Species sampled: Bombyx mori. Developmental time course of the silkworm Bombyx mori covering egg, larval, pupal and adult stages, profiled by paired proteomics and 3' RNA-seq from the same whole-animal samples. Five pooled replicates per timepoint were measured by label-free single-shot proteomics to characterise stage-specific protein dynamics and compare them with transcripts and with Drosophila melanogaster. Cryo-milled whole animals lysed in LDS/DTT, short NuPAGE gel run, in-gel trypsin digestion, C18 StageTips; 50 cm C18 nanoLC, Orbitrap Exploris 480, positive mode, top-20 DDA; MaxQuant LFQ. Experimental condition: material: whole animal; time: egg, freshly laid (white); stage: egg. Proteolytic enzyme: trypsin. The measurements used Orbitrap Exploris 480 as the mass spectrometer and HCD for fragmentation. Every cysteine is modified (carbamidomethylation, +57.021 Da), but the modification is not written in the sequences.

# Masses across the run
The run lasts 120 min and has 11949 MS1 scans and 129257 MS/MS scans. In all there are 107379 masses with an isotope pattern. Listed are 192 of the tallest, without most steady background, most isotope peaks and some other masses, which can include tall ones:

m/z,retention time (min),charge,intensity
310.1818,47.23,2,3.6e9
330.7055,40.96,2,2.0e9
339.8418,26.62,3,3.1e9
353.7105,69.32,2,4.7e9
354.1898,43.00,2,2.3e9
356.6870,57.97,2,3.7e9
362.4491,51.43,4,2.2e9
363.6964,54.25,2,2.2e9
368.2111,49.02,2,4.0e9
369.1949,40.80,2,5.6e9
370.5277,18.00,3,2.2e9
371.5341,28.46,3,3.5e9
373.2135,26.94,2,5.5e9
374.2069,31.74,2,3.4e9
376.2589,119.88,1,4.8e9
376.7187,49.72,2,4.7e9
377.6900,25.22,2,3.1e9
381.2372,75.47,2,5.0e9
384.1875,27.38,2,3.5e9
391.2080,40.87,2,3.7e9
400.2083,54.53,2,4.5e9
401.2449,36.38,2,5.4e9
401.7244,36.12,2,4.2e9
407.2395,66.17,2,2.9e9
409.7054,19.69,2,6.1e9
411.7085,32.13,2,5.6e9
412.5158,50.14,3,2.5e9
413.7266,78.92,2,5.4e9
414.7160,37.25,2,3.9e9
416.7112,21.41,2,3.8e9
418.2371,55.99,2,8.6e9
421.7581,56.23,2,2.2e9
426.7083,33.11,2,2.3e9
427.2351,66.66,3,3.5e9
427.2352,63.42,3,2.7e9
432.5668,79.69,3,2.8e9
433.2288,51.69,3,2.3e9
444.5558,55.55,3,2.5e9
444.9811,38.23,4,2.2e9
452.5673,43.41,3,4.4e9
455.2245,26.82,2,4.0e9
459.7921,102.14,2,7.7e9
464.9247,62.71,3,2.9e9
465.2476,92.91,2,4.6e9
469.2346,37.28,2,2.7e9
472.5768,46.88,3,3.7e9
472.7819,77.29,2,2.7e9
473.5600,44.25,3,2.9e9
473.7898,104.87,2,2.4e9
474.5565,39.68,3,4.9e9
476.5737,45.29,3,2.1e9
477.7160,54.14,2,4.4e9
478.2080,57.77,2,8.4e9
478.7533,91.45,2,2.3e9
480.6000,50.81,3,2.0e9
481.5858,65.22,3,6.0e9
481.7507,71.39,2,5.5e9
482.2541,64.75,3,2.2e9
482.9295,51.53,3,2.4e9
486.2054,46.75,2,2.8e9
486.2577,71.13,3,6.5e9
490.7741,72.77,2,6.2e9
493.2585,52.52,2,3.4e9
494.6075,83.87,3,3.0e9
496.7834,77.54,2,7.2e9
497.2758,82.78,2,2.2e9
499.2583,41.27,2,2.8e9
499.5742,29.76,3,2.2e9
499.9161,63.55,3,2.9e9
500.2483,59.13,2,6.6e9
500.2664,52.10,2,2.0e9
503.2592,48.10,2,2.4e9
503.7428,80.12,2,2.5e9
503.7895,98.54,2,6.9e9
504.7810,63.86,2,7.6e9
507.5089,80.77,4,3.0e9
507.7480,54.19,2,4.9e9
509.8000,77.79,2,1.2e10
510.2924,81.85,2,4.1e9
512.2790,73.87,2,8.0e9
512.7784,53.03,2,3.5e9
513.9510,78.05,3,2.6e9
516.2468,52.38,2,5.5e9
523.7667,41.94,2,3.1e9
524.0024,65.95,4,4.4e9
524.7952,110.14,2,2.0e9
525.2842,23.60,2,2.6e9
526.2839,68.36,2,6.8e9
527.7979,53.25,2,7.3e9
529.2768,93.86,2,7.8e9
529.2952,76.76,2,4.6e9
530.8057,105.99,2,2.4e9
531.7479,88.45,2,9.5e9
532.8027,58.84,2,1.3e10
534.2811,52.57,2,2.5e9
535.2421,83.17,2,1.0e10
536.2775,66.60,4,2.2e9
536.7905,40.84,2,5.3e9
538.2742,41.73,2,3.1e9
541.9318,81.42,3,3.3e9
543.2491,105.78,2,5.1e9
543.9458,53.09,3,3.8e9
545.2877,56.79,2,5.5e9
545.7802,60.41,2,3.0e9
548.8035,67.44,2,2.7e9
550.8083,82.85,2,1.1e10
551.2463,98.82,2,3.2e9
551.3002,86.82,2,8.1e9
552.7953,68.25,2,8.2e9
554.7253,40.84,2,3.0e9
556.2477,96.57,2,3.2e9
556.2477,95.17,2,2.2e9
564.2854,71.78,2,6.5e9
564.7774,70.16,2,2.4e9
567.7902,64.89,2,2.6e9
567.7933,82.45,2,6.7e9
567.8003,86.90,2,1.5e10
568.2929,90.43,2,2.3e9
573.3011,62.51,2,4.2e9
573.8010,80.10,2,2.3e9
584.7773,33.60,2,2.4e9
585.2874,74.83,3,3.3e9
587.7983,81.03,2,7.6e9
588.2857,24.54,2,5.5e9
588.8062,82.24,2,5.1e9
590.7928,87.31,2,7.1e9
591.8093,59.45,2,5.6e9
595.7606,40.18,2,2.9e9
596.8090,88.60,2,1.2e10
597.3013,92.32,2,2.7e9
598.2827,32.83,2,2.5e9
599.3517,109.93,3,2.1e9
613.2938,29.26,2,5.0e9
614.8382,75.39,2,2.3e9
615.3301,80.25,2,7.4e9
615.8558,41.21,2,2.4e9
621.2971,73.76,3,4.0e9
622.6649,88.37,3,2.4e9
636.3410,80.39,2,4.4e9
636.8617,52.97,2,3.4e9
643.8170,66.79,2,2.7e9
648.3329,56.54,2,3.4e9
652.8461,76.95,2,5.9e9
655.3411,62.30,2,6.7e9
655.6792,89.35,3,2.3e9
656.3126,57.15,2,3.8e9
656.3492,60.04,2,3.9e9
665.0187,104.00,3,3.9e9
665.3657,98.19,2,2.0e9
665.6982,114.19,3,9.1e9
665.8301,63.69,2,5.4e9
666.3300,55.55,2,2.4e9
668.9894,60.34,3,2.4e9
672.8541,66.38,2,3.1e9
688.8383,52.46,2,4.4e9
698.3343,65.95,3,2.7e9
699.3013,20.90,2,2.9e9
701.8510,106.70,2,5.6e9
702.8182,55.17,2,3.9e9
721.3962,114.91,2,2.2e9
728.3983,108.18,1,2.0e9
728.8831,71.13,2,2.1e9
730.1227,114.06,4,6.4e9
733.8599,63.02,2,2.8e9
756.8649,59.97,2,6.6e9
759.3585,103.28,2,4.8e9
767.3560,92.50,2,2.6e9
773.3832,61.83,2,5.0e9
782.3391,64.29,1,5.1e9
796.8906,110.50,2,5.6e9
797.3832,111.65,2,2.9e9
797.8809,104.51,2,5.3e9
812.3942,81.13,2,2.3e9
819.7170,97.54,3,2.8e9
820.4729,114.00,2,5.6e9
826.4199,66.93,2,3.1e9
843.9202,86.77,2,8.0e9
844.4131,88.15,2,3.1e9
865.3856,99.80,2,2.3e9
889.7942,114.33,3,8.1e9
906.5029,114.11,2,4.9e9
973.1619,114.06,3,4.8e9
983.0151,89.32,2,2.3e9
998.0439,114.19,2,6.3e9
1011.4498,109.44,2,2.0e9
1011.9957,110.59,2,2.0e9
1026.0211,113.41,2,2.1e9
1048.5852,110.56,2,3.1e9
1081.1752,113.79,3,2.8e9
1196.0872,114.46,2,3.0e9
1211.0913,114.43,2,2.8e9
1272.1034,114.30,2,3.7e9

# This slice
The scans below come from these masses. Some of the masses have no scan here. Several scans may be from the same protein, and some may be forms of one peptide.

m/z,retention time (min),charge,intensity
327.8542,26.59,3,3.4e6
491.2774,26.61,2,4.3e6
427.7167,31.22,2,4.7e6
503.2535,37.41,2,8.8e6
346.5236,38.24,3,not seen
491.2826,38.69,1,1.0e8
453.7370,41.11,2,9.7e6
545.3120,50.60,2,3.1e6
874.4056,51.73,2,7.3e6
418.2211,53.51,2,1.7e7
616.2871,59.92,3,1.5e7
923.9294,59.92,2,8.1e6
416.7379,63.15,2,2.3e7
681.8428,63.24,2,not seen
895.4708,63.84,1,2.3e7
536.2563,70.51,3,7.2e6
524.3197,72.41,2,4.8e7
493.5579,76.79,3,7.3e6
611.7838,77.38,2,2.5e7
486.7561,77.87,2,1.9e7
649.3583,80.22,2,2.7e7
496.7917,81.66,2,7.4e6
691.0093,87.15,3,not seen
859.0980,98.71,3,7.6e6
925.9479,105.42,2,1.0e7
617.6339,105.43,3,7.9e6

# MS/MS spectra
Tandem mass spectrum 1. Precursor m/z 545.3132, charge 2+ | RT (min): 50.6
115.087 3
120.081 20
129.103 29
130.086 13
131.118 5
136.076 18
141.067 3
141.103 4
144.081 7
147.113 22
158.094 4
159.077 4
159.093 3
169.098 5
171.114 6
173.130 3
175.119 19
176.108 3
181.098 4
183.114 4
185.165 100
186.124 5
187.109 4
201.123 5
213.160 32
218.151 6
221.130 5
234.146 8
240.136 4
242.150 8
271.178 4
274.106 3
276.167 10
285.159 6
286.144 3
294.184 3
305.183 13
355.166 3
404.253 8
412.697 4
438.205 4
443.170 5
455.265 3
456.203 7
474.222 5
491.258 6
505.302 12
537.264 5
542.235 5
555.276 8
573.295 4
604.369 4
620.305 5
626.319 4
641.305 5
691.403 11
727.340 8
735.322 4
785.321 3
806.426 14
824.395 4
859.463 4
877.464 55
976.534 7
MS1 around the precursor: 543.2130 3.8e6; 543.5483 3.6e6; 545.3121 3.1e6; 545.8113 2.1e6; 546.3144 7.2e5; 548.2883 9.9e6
Candidates: {"LVADSVTVASK": "secure, 99%"}
Peak annotations:
y1: 147.11
y2: 234.15
y3: 305.18
y4: 404.25
y5: 505.30
y6: 604.37
y7: 691.40
y8: 806.43
y9: 877.46
y10: 976.53
b2: 213.16
y1-H2O: 129.10
y1-NH3: 130.09
y9-H2O: 859.46
a2: 185.17
AS-H2O internal: 141.07
AS internal: 159.08
SV-H2O internal: 169.10
VA internal: 171.11
VT-CO internal: 173.13
VT-H2O internal: 183.11
SV internal: 187.11
VT internal: 201.12
ADS internal: 274.11

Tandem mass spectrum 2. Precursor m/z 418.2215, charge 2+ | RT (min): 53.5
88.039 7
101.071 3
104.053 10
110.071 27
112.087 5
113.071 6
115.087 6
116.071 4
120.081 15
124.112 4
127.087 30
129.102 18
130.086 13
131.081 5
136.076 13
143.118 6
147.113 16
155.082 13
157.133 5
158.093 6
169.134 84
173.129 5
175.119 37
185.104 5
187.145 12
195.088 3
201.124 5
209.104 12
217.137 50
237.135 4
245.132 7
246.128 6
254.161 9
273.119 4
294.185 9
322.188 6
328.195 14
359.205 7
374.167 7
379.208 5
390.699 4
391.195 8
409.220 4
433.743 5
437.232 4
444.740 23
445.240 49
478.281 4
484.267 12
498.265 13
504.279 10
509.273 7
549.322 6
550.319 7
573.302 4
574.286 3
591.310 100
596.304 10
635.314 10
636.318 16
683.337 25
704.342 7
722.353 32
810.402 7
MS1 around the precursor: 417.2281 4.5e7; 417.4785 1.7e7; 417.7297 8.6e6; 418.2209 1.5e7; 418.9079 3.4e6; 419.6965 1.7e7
Candidates: {"LMSLTDR": "probable, 95%"}
Peak annotations:
y1: 175.12
y3: 391.20
y4: 504.28
y5: 591.31
y6: 722.35
b2: 245.13
y1-NH3: 158.09
y2-NH3: 273.12
y3-NH3: 374.17
y5-H2O: 573.30
y5-NH3: 574.29
y6-H2O: 704.34
a2: 217.14
p-H2O^2: 409.22
imm(D): 88.04
imm(M): 104.05
imm(R-NH3): 112.09

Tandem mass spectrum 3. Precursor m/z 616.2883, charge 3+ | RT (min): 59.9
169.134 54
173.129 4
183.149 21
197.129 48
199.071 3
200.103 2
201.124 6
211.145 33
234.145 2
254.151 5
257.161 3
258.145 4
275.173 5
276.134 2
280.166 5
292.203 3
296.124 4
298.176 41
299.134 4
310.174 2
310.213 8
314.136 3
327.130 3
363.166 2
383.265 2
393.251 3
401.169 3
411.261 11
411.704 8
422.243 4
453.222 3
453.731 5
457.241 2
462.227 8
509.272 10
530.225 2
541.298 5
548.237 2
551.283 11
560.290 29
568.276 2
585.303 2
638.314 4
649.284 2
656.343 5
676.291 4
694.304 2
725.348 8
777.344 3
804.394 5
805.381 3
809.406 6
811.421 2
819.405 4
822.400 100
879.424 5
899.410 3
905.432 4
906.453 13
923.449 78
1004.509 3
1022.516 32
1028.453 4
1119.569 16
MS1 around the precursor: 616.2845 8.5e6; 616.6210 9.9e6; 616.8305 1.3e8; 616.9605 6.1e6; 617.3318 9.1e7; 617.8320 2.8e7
Candidates: {"KPSEVQDDEYAQFYK": "probable, 90%"}
Peak annotations:
y2: 310.17
y3: 457.24
y4: 585.30
y5: 656.34
y6: 819.41
b5: 541.30
b8: 899.41
b9: 1028.45
y4-NH3: 568.28
Apparently also in the isolation window: IPVTPSESFQK (2+, m/z 616.83): b2 211.15, y2 275.17, b3 310.21, b4 411.26, y3 422.24, y4 509.27, y5 638.31, y6 725.35, b8 811.42, y7 822.40, y8 923.45, y9 1022.52, y10 1119.57

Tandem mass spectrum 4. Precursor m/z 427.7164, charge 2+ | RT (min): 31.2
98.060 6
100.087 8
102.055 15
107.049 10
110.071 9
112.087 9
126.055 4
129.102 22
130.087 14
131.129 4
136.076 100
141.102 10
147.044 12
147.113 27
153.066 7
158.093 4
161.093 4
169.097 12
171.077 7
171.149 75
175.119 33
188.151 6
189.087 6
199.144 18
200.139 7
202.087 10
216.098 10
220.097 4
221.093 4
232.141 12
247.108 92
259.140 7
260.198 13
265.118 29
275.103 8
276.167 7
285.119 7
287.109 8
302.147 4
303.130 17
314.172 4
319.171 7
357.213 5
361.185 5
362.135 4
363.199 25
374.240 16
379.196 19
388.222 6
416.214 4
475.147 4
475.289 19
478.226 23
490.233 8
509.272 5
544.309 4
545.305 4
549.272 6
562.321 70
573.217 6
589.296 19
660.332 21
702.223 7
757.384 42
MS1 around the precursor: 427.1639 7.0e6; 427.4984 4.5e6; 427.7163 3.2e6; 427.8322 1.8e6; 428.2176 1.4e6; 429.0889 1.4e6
Candidates: {"EYSTNIK": "secure, 99%"}
Peak annotations:
y1: 147.11
y2: 260.20
y3: 374.24
y4: 475.29
y5: 562.32
y6^2: 363.20
y1-H2O: 129.10
y1-NH3: 130.09
y3-NH3: 357.21
y5-H2O: 544.31
b2-H2O: 275.10
b3-H2O: 362.14
a1: 102.06
a2: 265.12
STN-H2O internal: 285.12
STN internal: 303.13
STNI internal: 416.21
imm(Y): 136.08

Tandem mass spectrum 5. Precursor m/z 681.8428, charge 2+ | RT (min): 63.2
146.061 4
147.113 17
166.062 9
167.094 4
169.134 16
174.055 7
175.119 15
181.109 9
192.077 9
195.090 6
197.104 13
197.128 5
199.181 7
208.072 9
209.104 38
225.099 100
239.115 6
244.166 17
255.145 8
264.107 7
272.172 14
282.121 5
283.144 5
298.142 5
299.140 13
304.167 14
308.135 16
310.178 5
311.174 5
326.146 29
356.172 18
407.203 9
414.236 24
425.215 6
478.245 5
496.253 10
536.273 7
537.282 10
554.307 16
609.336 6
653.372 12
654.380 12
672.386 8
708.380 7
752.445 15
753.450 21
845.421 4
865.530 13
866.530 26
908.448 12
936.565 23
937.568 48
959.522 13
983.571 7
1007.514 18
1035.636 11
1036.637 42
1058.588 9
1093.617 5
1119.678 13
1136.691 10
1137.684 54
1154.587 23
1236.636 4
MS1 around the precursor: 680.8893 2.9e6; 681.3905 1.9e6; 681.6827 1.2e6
Candidates: {"AHFVAEGEVTFR": "probable, 90%"}
Peak annotations:
y1: 175.12
y8: 908.45
y9: 1007.51
y10: 1154.59
b2: 209.10
b3: 356.17
a2: 181.11
Apparently also in the isolation window: SHTVALVVPNAPR (2+, m/z 680.89): b2 225.10, y2 272.17, b3 326.15, b4 425.22, b5 496.25, y5 554.31, b6 609.34, y6 653.37, y7 752.45, y8 865.53, y9 936.57, y10 1035.64

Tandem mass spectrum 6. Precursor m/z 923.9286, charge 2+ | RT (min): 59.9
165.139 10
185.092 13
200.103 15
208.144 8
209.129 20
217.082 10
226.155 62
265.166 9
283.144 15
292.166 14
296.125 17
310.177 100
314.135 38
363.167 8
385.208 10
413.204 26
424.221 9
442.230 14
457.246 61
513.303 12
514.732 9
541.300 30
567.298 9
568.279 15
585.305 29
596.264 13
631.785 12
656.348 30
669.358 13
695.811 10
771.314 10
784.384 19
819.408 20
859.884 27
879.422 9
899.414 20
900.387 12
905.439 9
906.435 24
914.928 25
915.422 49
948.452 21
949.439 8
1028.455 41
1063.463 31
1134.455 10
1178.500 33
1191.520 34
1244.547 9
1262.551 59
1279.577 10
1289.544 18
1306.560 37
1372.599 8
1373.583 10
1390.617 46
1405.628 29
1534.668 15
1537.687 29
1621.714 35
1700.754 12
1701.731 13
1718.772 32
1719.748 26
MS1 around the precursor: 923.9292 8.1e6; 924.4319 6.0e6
The same neutral mass as scan 3, in a different charge state and at about the same time. The peaks in common include that scan's b5, b8, b9, y2, y3, y4, y5 and y6.
Candidates: {"KPSEVQDDEYAQFYK": "secure, 99%"}
Peak annotations:
y2: 310.18
y3: 457.25
y4: 585.31
y5: 656.35
y6: 819.41
y7: 948.45
y9: 1178.50
y10: 1306.56
y11: 1405.63
y12: 1534.67
y13: 1621.71
y14: 1718.77
y14^2: 859.88
b2: 226.16
b4: 442.23
b5: 541.30
b6: 669.36
b7: 784.38
b8: 899.41
b9: 1028.46
b9^2: 514.73
b10: 1191.52
b10^2: 596.26
b11: 1262.55
b11^2: 631.79
b12: 1390.62
b12^2: 695.81
b13: 1537.69
b14: 1700.75
y2-H2O: 292.17
y4-H2O: 567.30
y4-NH3: 568.28
y10-NH3: 1289.54
y14-NH3: 1701.73
b2-H2O: 208.14
b2-NH3: 209.13
b4-H2O: 424.22
b11-H2O: 1244.55
b12-H2O: 1372.60
b12-NH3: 1373.58
a5: 513.30
p-H2O^2: 914.93
p-NH3^2: 915.42
PS internal: 185.09
AQ internal: 200.10
SE internal: 217.08
PSE-H2O internal: 296.13
PSE internal: 314.14
YAQ internal: 363.17
PSEV internal: 413.20

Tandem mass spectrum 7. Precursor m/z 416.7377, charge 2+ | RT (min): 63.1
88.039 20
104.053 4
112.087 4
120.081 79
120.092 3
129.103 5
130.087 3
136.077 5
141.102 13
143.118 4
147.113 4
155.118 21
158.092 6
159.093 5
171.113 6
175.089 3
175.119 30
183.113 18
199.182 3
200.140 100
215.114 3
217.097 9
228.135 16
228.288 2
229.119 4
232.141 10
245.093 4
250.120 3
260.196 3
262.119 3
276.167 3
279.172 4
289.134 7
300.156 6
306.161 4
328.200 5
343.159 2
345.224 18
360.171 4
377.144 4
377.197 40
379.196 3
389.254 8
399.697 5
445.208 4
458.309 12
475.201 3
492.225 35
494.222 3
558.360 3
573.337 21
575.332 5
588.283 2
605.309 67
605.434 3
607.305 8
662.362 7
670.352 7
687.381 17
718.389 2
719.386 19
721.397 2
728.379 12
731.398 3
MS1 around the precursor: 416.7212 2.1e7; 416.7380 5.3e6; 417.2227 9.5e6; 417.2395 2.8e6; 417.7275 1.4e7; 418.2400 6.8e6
Candidates: {"LGSWITR": "probable, 90%"}
Peak annotations:
y1: 175.12
y2: 276.17
y3: 389.25
y4: 575.33
y5: 662.36
y6: 719.39
b2: 171.11
y1-NH3: 158.09
a2: 143.12
imm(R-NH3): 112.09
imm(W): 159.09
Apparently also in the isolation window: FNDLLGR (2+, m/z 417.73): y2 232.14, b2 262.12, y3 345.22, b3 377.14, y4 458.31, y5 573.34, y6 687.38

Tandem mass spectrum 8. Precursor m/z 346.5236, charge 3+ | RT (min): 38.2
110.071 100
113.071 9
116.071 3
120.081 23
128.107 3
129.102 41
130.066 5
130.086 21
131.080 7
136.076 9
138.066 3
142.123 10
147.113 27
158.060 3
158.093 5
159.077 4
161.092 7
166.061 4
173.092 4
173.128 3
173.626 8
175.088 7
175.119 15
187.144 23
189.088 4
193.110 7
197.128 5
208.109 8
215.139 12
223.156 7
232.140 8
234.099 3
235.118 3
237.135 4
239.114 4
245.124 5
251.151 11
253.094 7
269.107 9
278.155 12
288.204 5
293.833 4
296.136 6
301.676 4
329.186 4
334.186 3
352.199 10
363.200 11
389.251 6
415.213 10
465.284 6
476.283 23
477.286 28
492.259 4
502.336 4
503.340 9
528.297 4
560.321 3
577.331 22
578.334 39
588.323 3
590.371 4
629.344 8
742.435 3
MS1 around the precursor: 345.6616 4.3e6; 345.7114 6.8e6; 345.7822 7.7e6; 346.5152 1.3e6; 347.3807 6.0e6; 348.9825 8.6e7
Candidates: {"GTHLTLHMK": "secure, 99%"}
Peak annotations:
y1: 147.11
y2: 278.16
y3: 415.21
y3^2: 208.11
y4: 528.30
y5: 629.34
y6: 742.44
y7^3: 293.83
b2: 159.08
b3: 296.14
y1-H2O: 129.10
y1-NH3: 130.09
b5-H2O: 492.26
a2: 131.08
THL-H2O internal: 334.19
THL internal: 352.20
HLTL internal: 465.28
imm(H): 110.07

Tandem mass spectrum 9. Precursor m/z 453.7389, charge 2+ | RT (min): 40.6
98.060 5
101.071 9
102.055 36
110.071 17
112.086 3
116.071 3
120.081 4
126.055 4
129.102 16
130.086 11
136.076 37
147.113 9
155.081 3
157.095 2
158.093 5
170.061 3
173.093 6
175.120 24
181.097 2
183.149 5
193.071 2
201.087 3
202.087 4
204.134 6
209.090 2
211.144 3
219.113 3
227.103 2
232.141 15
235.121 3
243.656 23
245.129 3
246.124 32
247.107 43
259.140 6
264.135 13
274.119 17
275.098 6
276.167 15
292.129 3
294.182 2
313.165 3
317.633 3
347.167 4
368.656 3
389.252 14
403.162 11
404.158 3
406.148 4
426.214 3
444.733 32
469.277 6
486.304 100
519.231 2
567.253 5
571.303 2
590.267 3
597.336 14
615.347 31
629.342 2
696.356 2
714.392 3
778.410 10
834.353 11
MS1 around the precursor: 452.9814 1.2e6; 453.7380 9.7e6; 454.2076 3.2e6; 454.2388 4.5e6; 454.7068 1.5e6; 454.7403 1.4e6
Candidates: {"QYEPLTR": "secure, 99%"}
Peak annotations:
y1: 175.12
y2: 276.17
y3: 389.25
y4: 486.30
y4^2: 243.66
y5: 615.35
y6: 778.41
b2: 292.13
y1-NH3: 158.09
y2-NH3: 259.14
y4-NH3: 469.28
y5-H2O: 597.34
b2-H2O: 274.12
b3-H2O: 403.16
a1: 101.07
a2: 264.14
p-H2O^2: 444.73
PL-CO internal: 183.15
EP-H2O internal: 209.09
PL internal: 211.14
EP internal: 227.10
imm(E): 102.06
imm(R-NH3): 112.09
imm(Y): 136.08

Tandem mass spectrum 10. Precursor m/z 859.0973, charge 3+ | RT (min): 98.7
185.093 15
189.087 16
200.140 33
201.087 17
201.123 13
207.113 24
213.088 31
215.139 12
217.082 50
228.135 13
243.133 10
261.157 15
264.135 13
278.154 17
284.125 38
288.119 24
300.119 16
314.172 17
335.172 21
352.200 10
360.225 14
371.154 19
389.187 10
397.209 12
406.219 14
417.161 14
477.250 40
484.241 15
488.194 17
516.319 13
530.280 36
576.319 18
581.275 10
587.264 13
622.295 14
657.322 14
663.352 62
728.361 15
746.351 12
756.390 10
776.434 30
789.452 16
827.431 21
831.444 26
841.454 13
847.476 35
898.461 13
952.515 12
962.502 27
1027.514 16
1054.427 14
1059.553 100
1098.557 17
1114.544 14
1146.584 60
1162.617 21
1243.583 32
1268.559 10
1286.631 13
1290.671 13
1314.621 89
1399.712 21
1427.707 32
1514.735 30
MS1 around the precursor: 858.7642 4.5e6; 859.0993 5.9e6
Candidates: {"TDAEAVLREEEAISPDALSVAQMK selected as M+2": "secure, 99%"}
Peak annotations:
y2: 278.15
y4: 477.25
y5: 576.32
y6: 663.35
y7: 776.43
y8: 847.48
y9: 962.50
y10: 1059.55
y10^2: 530.28
y11: 1146.58
b2: 217.08
b3: 288.12
b4: 417.16
b6: 587.26
b10: 1114.54
b11: 1243.58
b11^2: 622.30
b12: 1314.62
b13: 1427.71
b14: 1514.74
y3-NH3: 389.19
a2: 189.09
a12: 1286.63
a13: 1399.71
SP internal: 185.09
AE internal: 201.09
IS internal: 201.12
PD internal: 213.09
PDA internal: 284.13
SPD internal: 300.12
EAI internal: 314.17
SPDA internal: 371.15
PDAL internal: 397.21
PDALS internal: 484.24

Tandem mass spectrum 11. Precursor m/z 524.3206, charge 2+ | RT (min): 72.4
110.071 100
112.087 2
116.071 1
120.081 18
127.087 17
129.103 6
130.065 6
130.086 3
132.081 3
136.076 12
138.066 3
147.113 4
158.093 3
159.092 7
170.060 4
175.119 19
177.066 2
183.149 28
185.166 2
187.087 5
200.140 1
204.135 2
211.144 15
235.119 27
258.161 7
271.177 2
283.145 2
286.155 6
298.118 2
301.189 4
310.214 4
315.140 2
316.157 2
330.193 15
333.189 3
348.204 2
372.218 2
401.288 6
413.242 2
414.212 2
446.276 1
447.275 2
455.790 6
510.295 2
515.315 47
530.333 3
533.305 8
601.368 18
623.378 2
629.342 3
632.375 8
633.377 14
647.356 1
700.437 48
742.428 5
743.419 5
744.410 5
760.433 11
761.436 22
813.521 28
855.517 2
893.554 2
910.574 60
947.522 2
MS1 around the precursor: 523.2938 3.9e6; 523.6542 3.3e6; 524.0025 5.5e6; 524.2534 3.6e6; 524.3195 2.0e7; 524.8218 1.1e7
Candidates: {"HPIVAELLR": "secure, 99%"}
Peak annotations:
y1: 175.12
y3: 401.29
y4: 530.33
y5: 601.37
y5^2: 301.19
y6: 700.44
y7: 813.52
y8: 910.57
y8^2: 455.79
b2: 235.12
b3: 348.20
b4: 447.28
b6: 647.36
b7: 760.43
y1-NH3: 158.09
y2-NH3: 271.18
y8-NH3: 893.55
b3-H2O: 330.19
b6-H2O: 629.34
b7-H2O: 742.43
b8-H2O: 855.52
p-H2O^2: 515.32
PI-CO internal: 183.15
PI internal: 211.14
PIV internal: 310.21
IVAE internal: 413.24
PIVAE internal: 510.30
PIVAEL internal: 623.38
imm(H): 110.07
imm(R-NH3): 112.09

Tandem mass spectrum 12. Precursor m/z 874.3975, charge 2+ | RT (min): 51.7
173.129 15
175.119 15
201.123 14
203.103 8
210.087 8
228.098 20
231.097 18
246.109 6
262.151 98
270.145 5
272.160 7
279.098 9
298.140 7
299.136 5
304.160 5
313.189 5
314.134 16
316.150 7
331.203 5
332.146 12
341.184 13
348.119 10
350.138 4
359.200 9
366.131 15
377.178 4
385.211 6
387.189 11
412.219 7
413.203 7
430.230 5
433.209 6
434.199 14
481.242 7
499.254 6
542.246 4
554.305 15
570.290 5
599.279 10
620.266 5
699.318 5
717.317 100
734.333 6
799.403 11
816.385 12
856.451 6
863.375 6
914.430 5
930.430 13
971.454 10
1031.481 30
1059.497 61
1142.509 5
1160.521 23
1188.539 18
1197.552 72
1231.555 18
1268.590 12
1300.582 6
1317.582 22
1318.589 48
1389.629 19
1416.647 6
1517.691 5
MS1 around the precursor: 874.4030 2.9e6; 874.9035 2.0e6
Candidates: {"TETVEEPVEETAEER": "secure, 99%"}
Peak annotations:
y1: 175.12
y2: 304.16
y3: 433.21
y6: 734.33
y7: 863.38
y9: 1059.50
y10: 1188.54
y11: 1317.58
y12: 1416.65
y13: 1517.69
b2: 231.10
b3: 332.15
b3-H2O: 314.13
b4-H2O: 413.20
b5-H2O: 542.25
a2: 203.10

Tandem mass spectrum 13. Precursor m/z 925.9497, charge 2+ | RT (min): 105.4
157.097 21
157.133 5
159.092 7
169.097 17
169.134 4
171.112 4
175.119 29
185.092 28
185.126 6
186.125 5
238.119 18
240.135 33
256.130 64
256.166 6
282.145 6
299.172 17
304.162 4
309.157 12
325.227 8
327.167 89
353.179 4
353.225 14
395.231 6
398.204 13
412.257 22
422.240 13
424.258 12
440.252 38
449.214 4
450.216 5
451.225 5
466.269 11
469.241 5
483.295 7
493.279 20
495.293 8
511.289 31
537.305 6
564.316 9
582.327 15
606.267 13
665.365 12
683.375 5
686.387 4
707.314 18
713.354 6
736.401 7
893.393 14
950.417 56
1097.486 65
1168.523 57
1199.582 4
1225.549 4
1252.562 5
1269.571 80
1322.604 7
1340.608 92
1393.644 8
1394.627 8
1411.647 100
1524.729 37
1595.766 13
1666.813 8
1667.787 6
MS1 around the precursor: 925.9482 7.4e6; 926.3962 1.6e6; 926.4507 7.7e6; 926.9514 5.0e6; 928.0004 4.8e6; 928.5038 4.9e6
Candidates: {"SPAALAATAFGWTGNMER": "secure, 99%"}
Peak annotations:
y1: 175.12
y2: 304.16
y5: 606.27
y6: 707.31
y7: 893.39
y8: 950.42
y9: 1097.49
y10: 1168.52
y11: 1269.57
y12: 1340.61
y13: 1411.65
y14: 1524.73
y15: 1595.77
y16: 1666.81
b2: 185.09
b3: 256.13
b4: 327.17
b5: 440.25
b6: 511.29
b7: 582.33
b8: 683.38
y12-H2O: 1322.60
y13-H2O: 1393.64
y13-NH3: 1394.63
b3-H2O: 238.12
b4-H2O: 309.16
b5-H2O: 422.24
b6-H2O: 493.28
b7-H2O: 564.32
b8-H2O: 665.37
b9-H2O: 736.40
a2: 157.10
a4: 299.17
a5: 412.26
a6: 483.30
PA internal: 169.10
PAA internal: 240.14
AAL internal: 256.17
PAALA internal: 424.26
PAALAA internal: 495.29
imm(W): 159.09

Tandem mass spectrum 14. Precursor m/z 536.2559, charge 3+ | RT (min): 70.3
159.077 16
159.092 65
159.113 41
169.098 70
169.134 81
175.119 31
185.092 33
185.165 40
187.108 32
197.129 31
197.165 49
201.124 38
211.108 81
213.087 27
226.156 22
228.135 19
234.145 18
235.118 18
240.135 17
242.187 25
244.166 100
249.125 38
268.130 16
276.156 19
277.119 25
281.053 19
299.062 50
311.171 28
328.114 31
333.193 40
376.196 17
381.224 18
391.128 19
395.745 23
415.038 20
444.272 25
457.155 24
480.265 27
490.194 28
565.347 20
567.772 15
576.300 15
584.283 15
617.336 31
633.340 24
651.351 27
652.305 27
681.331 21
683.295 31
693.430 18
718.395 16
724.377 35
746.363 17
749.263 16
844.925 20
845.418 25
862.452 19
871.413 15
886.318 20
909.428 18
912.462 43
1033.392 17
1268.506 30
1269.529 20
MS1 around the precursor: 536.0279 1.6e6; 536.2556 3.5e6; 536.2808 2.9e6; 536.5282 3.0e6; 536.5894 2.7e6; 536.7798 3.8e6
Candidates: {"KIPDDEYEHFWK": "probable, 90%"}
Peak annotations:
y2: 333.19
y3: 480.27
y5: 746.36
y6: 909.43
y10^2: 683.30
b2: 242.19
imm(W): 159.09

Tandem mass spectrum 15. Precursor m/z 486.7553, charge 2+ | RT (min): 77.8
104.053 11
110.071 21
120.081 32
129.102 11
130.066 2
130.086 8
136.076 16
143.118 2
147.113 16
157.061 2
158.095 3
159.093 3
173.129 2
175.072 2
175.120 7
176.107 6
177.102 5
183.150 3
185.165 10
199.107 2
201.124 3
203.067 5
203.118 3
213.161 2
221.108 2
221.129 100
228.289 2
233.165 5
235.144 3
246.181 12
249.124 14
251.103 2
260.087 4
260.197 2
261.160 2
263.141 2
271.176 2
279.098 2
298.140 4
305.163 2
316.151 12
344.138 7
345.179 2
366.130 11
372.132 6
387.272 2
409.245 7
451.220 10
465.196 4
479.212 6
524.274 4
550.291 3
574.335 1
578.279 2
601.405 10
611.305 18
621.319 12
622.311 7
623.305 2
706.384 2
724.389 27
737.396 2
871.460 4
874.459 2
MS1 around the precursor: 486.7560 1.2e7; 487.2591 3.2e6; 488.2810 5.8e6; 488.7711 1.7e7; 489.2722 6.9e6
Candidates: {"TFLSDYVK": "secure, 99%"}
Peak annotations:
y1: 147.11
y2: 246.18
y3: 409.25
y4: 524.27
y5: 611.31
y6: 724.39
y7: 871.46
b2: 249.12
y1-H2O: 129.10
y1-NH3: 130.09
y6-H2O: 706.38
a2: 221.13
LS-CO internal: 173.13
SD-CO internal: 175.07
LS internal: 201.12
SD internal: 203.07
FL-CO internal: 233.17
YV-CO internal: 235.14
DY-CO internal: 251.10
FL internal: 261.16
YV internal: 263.14
DY internal: 279.10
LSD-H2O internal: 298.14
LSD internal: 316.15
SDY internal: 366.13
SDYV internal: 465.20
LSDY internal: 479.21
imm(F): 120.08
imm(Y): 136.08

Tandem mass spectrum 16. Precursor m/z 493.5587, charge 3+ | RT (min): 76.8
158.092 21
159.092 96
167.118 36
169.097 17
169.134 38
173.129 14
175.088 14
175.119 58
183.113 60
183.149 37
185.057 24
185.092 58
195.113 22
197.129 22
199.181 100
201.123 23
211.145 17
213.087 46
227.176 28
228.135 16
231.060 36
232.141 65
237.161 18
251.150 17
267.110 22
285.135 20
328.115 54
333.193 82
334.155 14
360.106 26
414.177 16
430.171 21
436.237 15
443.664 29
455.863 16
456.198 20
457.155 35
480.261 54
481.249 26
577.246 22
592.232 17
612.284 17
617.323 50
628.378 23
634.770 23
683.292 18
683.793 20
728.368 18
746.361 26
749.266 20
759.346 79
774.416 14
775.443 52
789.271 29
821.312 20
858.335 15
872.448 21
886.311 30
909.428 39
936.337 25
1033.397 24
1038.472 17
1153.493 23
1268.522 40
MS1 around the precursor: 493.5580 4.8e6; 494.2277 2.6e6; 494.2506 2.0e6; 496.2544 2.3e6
Against scan 14, this peptide measures about 128.09 Da lighter. Shared peaks include that scan's y2, y3, y5, y6 and y10^2.
Candidates: {"IPDDEYEHFWK": "secure, 99%"}
Peak annotations:
y2: 333.19
y3: 480.26
y4: 617.32
y5: 746.36
y6: 909.43
y7: 1038.47
y8: 1153.49
y8^2: 577.25
y9: 1268.52
y9^2: 634.77
y10^2: 683.29
y10^3: 455.86
b2: 211.15
a2: 183.15
PDD internal: 328.12
DDE internal: 360.11
EHF internal: 414.18
YEH internal: 430.17
PDDE internal: 457.16
PDDEYE internal: 749.27
imm(W): 159.09
y10^3+i: 456.20
y10^2+i: 683.79

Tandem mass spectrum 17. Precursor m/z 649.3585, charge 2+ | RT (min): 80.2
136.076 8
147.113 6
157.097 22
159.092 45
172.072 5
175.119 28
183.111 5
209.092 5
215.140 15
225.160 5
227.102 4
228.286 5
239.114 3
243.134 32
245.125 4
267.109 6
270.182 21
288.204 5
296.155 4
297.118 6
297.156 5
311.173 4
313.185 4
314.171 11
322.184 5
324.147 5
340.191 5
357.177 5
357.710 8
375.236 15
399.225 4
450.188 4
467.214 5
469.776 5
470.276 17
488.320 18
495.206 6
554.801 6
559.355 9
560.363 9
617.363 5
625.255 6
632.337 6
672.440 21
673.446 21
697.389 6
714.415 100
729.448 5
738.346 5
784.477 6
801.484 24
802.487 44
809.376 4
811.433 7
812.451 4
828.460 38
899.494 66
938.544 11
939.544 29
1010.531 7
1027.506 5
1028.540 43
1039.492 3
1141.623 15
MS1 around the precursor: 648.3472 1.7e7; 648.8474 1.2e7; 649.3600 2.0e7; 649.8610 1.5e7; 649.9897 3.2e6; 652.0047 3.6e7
Candidates: {"GVLEANPELSIR": "secure, 99%"}
Peak annotations:
y1: 175.12
y2: 288.20
y3: 375.24
y4: 488.32
y5: 617.36
y6: 714.42
y6^2: 357.71
y7: 828.46
y8: 899.49
y9: 1028.54
y10: 1141.62
b2: 157.10
b3: 270.18
b4: 399.23
y6-NH3: 697.39
y7-NH3: 811.43
PE-H2O internal: 209.09
LE-CO internal: 215.14
PE internal: 227.10
LE internal: 243.13
LEA internal: 314.17
Apparently also in the isolation window: GNWHELAILSR (2+, m/z 648.35): b2 172.07, y5 559.36, y6 672.44, y7 801.48, y8 938.54

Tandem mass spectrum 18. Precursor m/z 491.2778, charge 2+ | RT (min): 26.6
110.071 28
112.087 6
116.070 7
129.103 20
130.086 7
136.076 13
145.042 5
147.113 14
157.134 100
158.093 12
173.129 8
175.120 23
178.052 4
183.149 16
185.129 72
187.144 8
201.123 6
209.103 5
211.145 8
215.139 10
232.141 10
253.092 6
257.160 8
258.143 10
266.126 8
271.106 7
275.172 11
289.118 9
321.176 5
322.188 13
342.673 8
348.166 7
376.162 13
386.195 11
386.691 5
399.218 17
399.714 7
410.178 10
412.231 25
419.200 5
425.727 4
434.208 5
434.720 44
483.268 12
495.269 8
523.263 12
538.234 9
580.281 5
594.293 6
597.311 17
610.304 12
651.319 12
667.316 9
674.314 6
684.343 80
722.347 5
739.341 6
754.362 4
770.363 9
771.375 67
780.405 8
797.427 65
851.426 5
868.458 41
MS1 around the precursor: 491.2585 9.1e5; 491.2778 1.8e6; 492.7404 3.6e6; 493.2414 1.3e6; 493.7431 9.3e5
Candidates: {"LALSNAHQK": "secure, 99%"}
Peak annotations:
y1: 147.11
y2: 275.17
y3: 412.23
y4: 483.27
y5: 597.31
y6: 684.34
y6^2: 342.67
y7: 797.43
y7^2: 399.22
y8: 868.46
b2: 185.13
y1-H2O: 129.10
y1-NH3: 130.09
y2-H2O: 257.16
y2-NH3: 258.14
y5-NH3: 580.28
y6-NH3: 667.32
y7-NH3: 780.41
y8-H2O^2: 425.73
a2: 157.13
LS-CO internal: 173.13
LS internal: 201.12
AH internal: 209.10
HQ internal: 266.13
SNAH internal: 410.18
imm(H): 110.07

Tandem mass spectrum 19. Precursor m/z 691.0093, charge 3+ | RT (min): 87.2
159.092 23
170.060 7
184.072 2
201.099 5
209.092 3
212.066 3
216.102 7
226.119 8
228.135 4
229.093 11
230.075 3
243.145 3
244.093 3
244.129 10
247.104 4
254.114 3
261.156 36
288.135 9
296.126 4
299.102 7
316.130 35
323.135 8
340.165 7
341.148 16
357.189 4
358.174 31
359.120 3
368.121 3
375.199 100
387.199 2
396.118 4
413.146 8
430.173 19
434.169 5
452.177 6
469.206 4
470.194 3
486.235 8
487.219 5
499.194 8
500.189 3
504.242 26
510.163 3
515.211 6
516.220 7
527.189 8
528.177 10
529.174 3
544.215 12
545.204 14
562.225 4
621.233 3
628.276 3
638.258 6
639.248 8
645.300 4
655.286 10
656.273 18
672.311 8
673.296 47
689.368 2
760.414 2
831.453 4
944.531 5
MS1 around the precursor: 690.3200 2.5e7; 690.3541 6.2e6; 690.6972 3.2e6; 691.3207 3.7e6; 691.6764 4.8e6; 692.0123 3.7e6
Candidates: {"VQDDPDSADALLAAHTLYR": "probable, 90%"}
Peak annotations:
y5: 689.37
y6: 760.41
y7: 831.45
y8: 944.53
b2: 228.14

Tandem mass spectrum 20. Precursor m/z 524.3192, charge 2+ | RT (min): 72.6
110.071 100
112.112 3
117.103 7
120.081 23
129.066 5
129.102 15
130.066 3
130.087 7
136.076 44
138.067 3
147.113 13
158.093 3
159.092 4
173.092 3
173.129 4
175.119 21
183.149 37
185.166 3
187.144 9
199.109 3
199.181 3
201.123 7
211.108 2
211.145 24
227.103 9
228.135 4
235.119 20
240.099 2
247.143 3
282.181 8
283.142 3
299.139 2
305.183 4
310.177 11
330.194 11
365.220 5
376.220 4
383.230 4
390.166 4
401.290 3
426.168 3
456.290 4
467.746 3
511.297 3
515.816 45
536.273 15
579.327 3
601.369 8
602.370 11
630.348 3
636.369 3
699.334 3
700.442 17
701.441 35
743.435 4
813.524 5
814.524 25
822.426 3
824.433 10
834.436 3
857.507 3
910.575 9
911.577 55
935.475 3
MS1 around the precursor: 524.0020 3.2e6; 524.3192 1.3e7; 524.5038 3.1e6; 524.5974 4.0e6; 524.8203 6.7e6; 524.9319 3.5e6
The same precursor as scan 11 and at about the same time. The peaks in common include that scan's b2, y1, y3, y5, y6, y7 and y8.
Candidates: {"HPIVAELLR": "secure, 99%"}
Peak annotations:
y1: 175.12
y3: 401.29
y5: 601.37
y6: 700.44
y7: 813.52
y8: 910.58
b2: 235.12
y1-NH3: 158.09
b3-H2O: 330.19
imm(H): 110.07

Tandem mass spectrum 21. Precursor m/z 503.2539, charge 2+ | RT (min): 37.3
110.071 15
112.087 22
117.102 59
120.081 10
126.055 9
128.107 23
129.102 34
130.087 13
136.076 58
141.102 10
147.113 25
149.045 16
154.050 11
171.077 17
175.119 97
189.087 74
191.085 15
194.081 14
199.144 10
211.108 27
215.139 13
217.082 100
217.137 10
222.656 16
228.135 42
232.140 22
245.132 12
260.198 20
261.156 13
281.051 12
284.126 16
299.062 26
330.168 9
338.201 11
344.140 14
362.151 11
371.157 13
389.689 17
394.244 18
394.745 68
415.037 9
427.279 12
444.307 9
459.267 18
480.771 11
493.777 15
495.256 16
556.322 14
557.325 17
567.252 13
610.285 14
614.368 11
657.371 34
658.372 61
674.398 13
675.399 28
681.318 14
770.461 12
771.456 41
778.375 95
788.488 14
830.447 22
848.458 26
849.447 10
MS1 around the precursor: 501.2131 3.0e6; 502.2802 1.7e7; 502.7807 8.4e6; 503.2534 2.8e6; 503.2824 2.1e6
Candidates: {"VQPADSFNK": "secure, 99%"}
Peak annotations:
y1: 147.11
y2: 261.16
y4: 495.26
y5: 610.29
y6: 681.32
y7: 778.38
y7^2: 389.69
b2: 228.14
y1-H2O: 129.10
y1-NH3: 130.09
b2-NH3: 211.11
imm(F): 120.08

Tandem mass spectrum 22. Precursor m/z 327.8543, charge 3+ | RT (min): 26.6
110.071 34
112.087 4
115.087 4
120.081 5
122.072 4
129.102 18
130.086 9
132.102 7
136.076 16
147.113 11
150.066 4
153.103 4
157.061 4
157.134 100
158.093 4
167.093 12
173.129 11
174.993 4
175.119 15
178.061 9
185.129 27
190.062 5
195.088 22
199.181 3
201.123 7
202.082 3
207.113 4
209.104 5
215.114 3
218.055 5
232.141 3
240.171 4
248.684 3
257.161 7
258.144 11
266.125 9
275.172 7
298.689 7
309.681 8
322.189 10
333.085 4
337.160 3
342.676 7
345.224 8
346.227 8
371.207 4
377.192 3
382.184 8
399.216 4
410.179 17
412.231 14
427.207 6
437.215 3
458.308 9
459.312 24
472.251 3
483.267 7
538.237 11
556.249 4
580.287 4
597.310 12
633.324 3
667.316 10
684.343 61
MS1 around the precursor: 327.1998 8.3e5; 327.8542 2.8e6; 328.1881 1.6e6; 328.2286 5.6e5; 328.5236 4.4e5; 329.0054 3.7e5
Same neutral mass as scan 18, in a different charge state and at about the same time. Shared peaks include that scan's y1, y2, y3, y4, y5, y6, y6^2 and y7^2.
Candidates: {"LALSNAHQK": "secure, 99%"}
Peak annotations:
y1: 147.11
y2: 275.17
y3: 412.23
y4: 483.27
y5: 597.31
y6: 684.34
y6^2: 342.68
y7^2: 399.22
b2: 185.13
y1-H2O: 129.10
y1-NH3: 130.09
y2-H2O: 257.16
y2-NH3: 258.14
y5-NH3: 580.29
y6-NH3: 667.32
a2: 157.13
LS-CO internal: 173.13
LS internal: 201.12
SN internal: 202.08
AH internal: 209.10
HQ internal: 266.13
AHQ internal: 337.16
SNAH internal: 410.18
imm(H): 110.07

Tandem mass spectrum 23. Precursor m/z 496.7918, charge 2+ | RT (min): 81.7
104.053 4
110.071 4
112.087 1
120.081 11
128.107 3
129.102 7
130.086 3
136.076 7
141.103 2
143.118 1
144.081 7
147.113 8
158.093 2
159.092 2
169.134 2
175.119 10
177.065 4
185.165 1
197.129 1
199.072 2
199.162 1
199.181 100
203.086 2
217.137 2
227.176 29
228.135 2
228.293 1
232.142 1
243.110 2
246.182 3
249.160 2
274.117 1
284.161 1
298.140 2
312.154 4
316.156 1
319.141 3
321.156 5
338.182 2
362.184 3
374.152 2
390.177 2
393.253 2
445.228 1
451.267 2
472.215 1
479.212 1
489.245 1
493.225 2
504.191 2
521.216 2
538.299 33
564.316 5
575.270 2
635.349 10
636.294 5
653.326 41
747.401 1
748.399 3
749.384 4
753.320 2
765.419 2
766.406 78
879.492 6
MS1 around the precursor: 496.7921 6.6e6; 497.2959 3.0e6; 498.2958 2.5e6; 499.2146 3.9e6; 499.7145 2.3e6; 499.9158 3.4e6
Candidates: {"LIIN[Deamidated]SLYR": "secure, 99%"}
Peak annotations:
y1: 175.12
y2: 338.18
y3: 451.27
y4: 538.30
y5: 653.33
y6: 766.41
y7: 879.49
b2: 227.18
y1-NH3: 158.09
y2-NH3: 321.16
y5-NH3: 636.29
y6-H2O: 748.40
y6-NH3: 749.38
a2: 199.18
N[Deamidated]SLY internal: 479.21
imm(R-NH3): 112.09
imm(Y): 136.08

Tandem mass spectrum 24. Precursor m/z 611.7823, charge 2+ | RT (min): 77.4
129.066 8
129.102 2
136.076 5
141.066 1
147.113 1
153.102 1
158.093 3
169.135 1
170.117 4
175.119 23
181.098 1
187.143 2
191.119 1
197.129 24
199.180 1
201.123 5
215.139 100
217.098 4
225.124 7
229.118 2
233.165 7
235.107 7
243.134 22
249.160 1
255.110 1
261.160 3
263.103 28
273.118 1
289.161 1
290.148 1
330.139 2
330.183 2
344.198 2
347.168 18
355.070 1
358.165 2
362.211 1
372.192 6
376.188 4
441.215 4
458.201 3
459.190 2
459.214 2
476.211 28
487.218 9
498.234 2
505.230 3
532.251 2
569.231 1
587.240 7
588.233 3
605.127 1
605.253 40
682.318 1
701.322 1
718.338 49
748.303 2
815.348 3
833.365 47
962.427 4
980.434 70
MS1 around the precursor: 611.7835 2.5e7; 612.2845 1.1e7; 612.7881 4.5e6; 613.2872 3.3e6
Candidates: {"EIFDLEEGDR": "secure, 99%"}
Peak annotations:
y1: 175.12
y2: 290.15
y3: 347.17
y4: 476.21
y5: 605.25
y6: 718.34
y7: 833.37
y8: 980.43
b2: 243.13
b4: 505.23
y1-NH3: 158.09
y2-NH3: 273.12
y3-NH3: 330.14
y4-H2O: 458.20
y5-H2O: 587.24
y7-H2O: 815.35
y8-H2O: 962.43
b2-H2O: 225.12
b3-H2O: 372.19
b4-H2O: 487.22
a2: 215.14
a3: 362.21
DL-CO internal: 201.12
DL internal: 229.12
IF-CO internal: 233.17
FD-CO internal: 235.11
IF internal: 261.16
FD internal: 263.10
IFD internal: 376.19

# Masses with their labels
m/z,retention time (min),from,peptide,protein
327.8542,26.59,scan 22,LALSNAHQK,Endoplasmin-like protein (H9U396)
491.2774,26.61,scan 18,LALSNAHQK,Endoplasmin-like protein (H9U396)
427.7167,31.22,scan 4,EYSTNIK,Endoplasmin-like protein (H9U396)
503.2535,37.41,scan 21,VQPADSFNK,Endoplasmin-like protein (H9U396)
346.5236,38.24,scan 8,GTHLTLHMK,Endoplasmin-like protein (H9U396)
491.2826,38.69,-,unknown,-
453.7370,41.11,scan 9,QYEPLTR,Endoplasmin-like protein (H9U396)
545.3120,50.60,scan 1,LVADSVTVASK,Endoplasmin-like protein (H9U396)
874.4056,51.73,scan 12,TETVEEPVEETAEER,Endoplasmin-like protein (H9U396)
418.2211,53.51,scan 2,LMSLTDR,Endoplasmin-like protein (H9U396)
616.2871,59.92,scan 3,KPSEVQDDEYAQFYK,Endoplasmin-like protein (H9U396)
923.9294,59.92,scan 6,KPSEVQDDEYAQFYK,Endoplasmin-like protein (H9U396)
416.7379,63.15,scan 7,LGSWITR,Endoplasmin-like protein (H9U396)
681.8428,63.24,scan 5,AHFVAEGEVTFR,Endoplasmin-like protein (H9U396)
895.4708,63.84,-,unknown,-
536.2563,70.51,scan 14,KIPDDEYEHFWK,Endoplasmin-like protein (H9U396)
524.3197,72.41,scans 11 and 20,HPIVAELLR,Endoplasmin-like protein (H9U396)
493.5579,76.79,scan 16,IPDDEYEHFWK,Endoplasmin-like protein (H9U396)
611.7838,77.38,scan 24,EIFDLEEGDR,Endoplasmin-like protein (H9U396)
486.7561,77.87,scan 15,TFLSDYVK,Endoplasmin-like protein (H9U396)
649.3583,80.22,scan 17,GVLEANPELSIR,Endoplasmin-like protein (H9U396)
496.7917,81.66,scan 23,LIIN[Deamidated]SLYR,Endoplasmin-like protein (H9U396)
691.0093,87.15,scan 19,VQDDPDSADALLAAHTLYR,Endoplasmin-like protein (H9U396)
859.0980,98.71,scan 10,TDAEAVLREEEAISPDALSVAQMK selected as M+2,Endoplasmin-like protein (H9U396)
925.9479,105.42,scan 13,SPAALAATAFGWTGNMER,Endoplasmin-like protein (H9U396)
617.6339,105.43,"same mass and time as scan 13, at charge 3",SPAALAATAFGWTGNMER,Endoplasmin-like protein (H9U396)

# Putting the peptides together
- Scans 1, 2, 3, 4, 5, 6, 7, 8, 9, 10, 11, 12, 13, 14, 15, 16, 17, 18, 19, 20, 21, 22, 23 and 24: 21 peptides of Endoplasmin-like protein (101743498, H9U396). These scans cover residues 51-74, 95-102, 124-142, 212-222, 252-260, 294-308, 352-366, 379-390, 398-406, 479-497, 525-532, 597-606, 617-623, 629-635, 645-671, 693-701 and 703-721 of its 810 residues.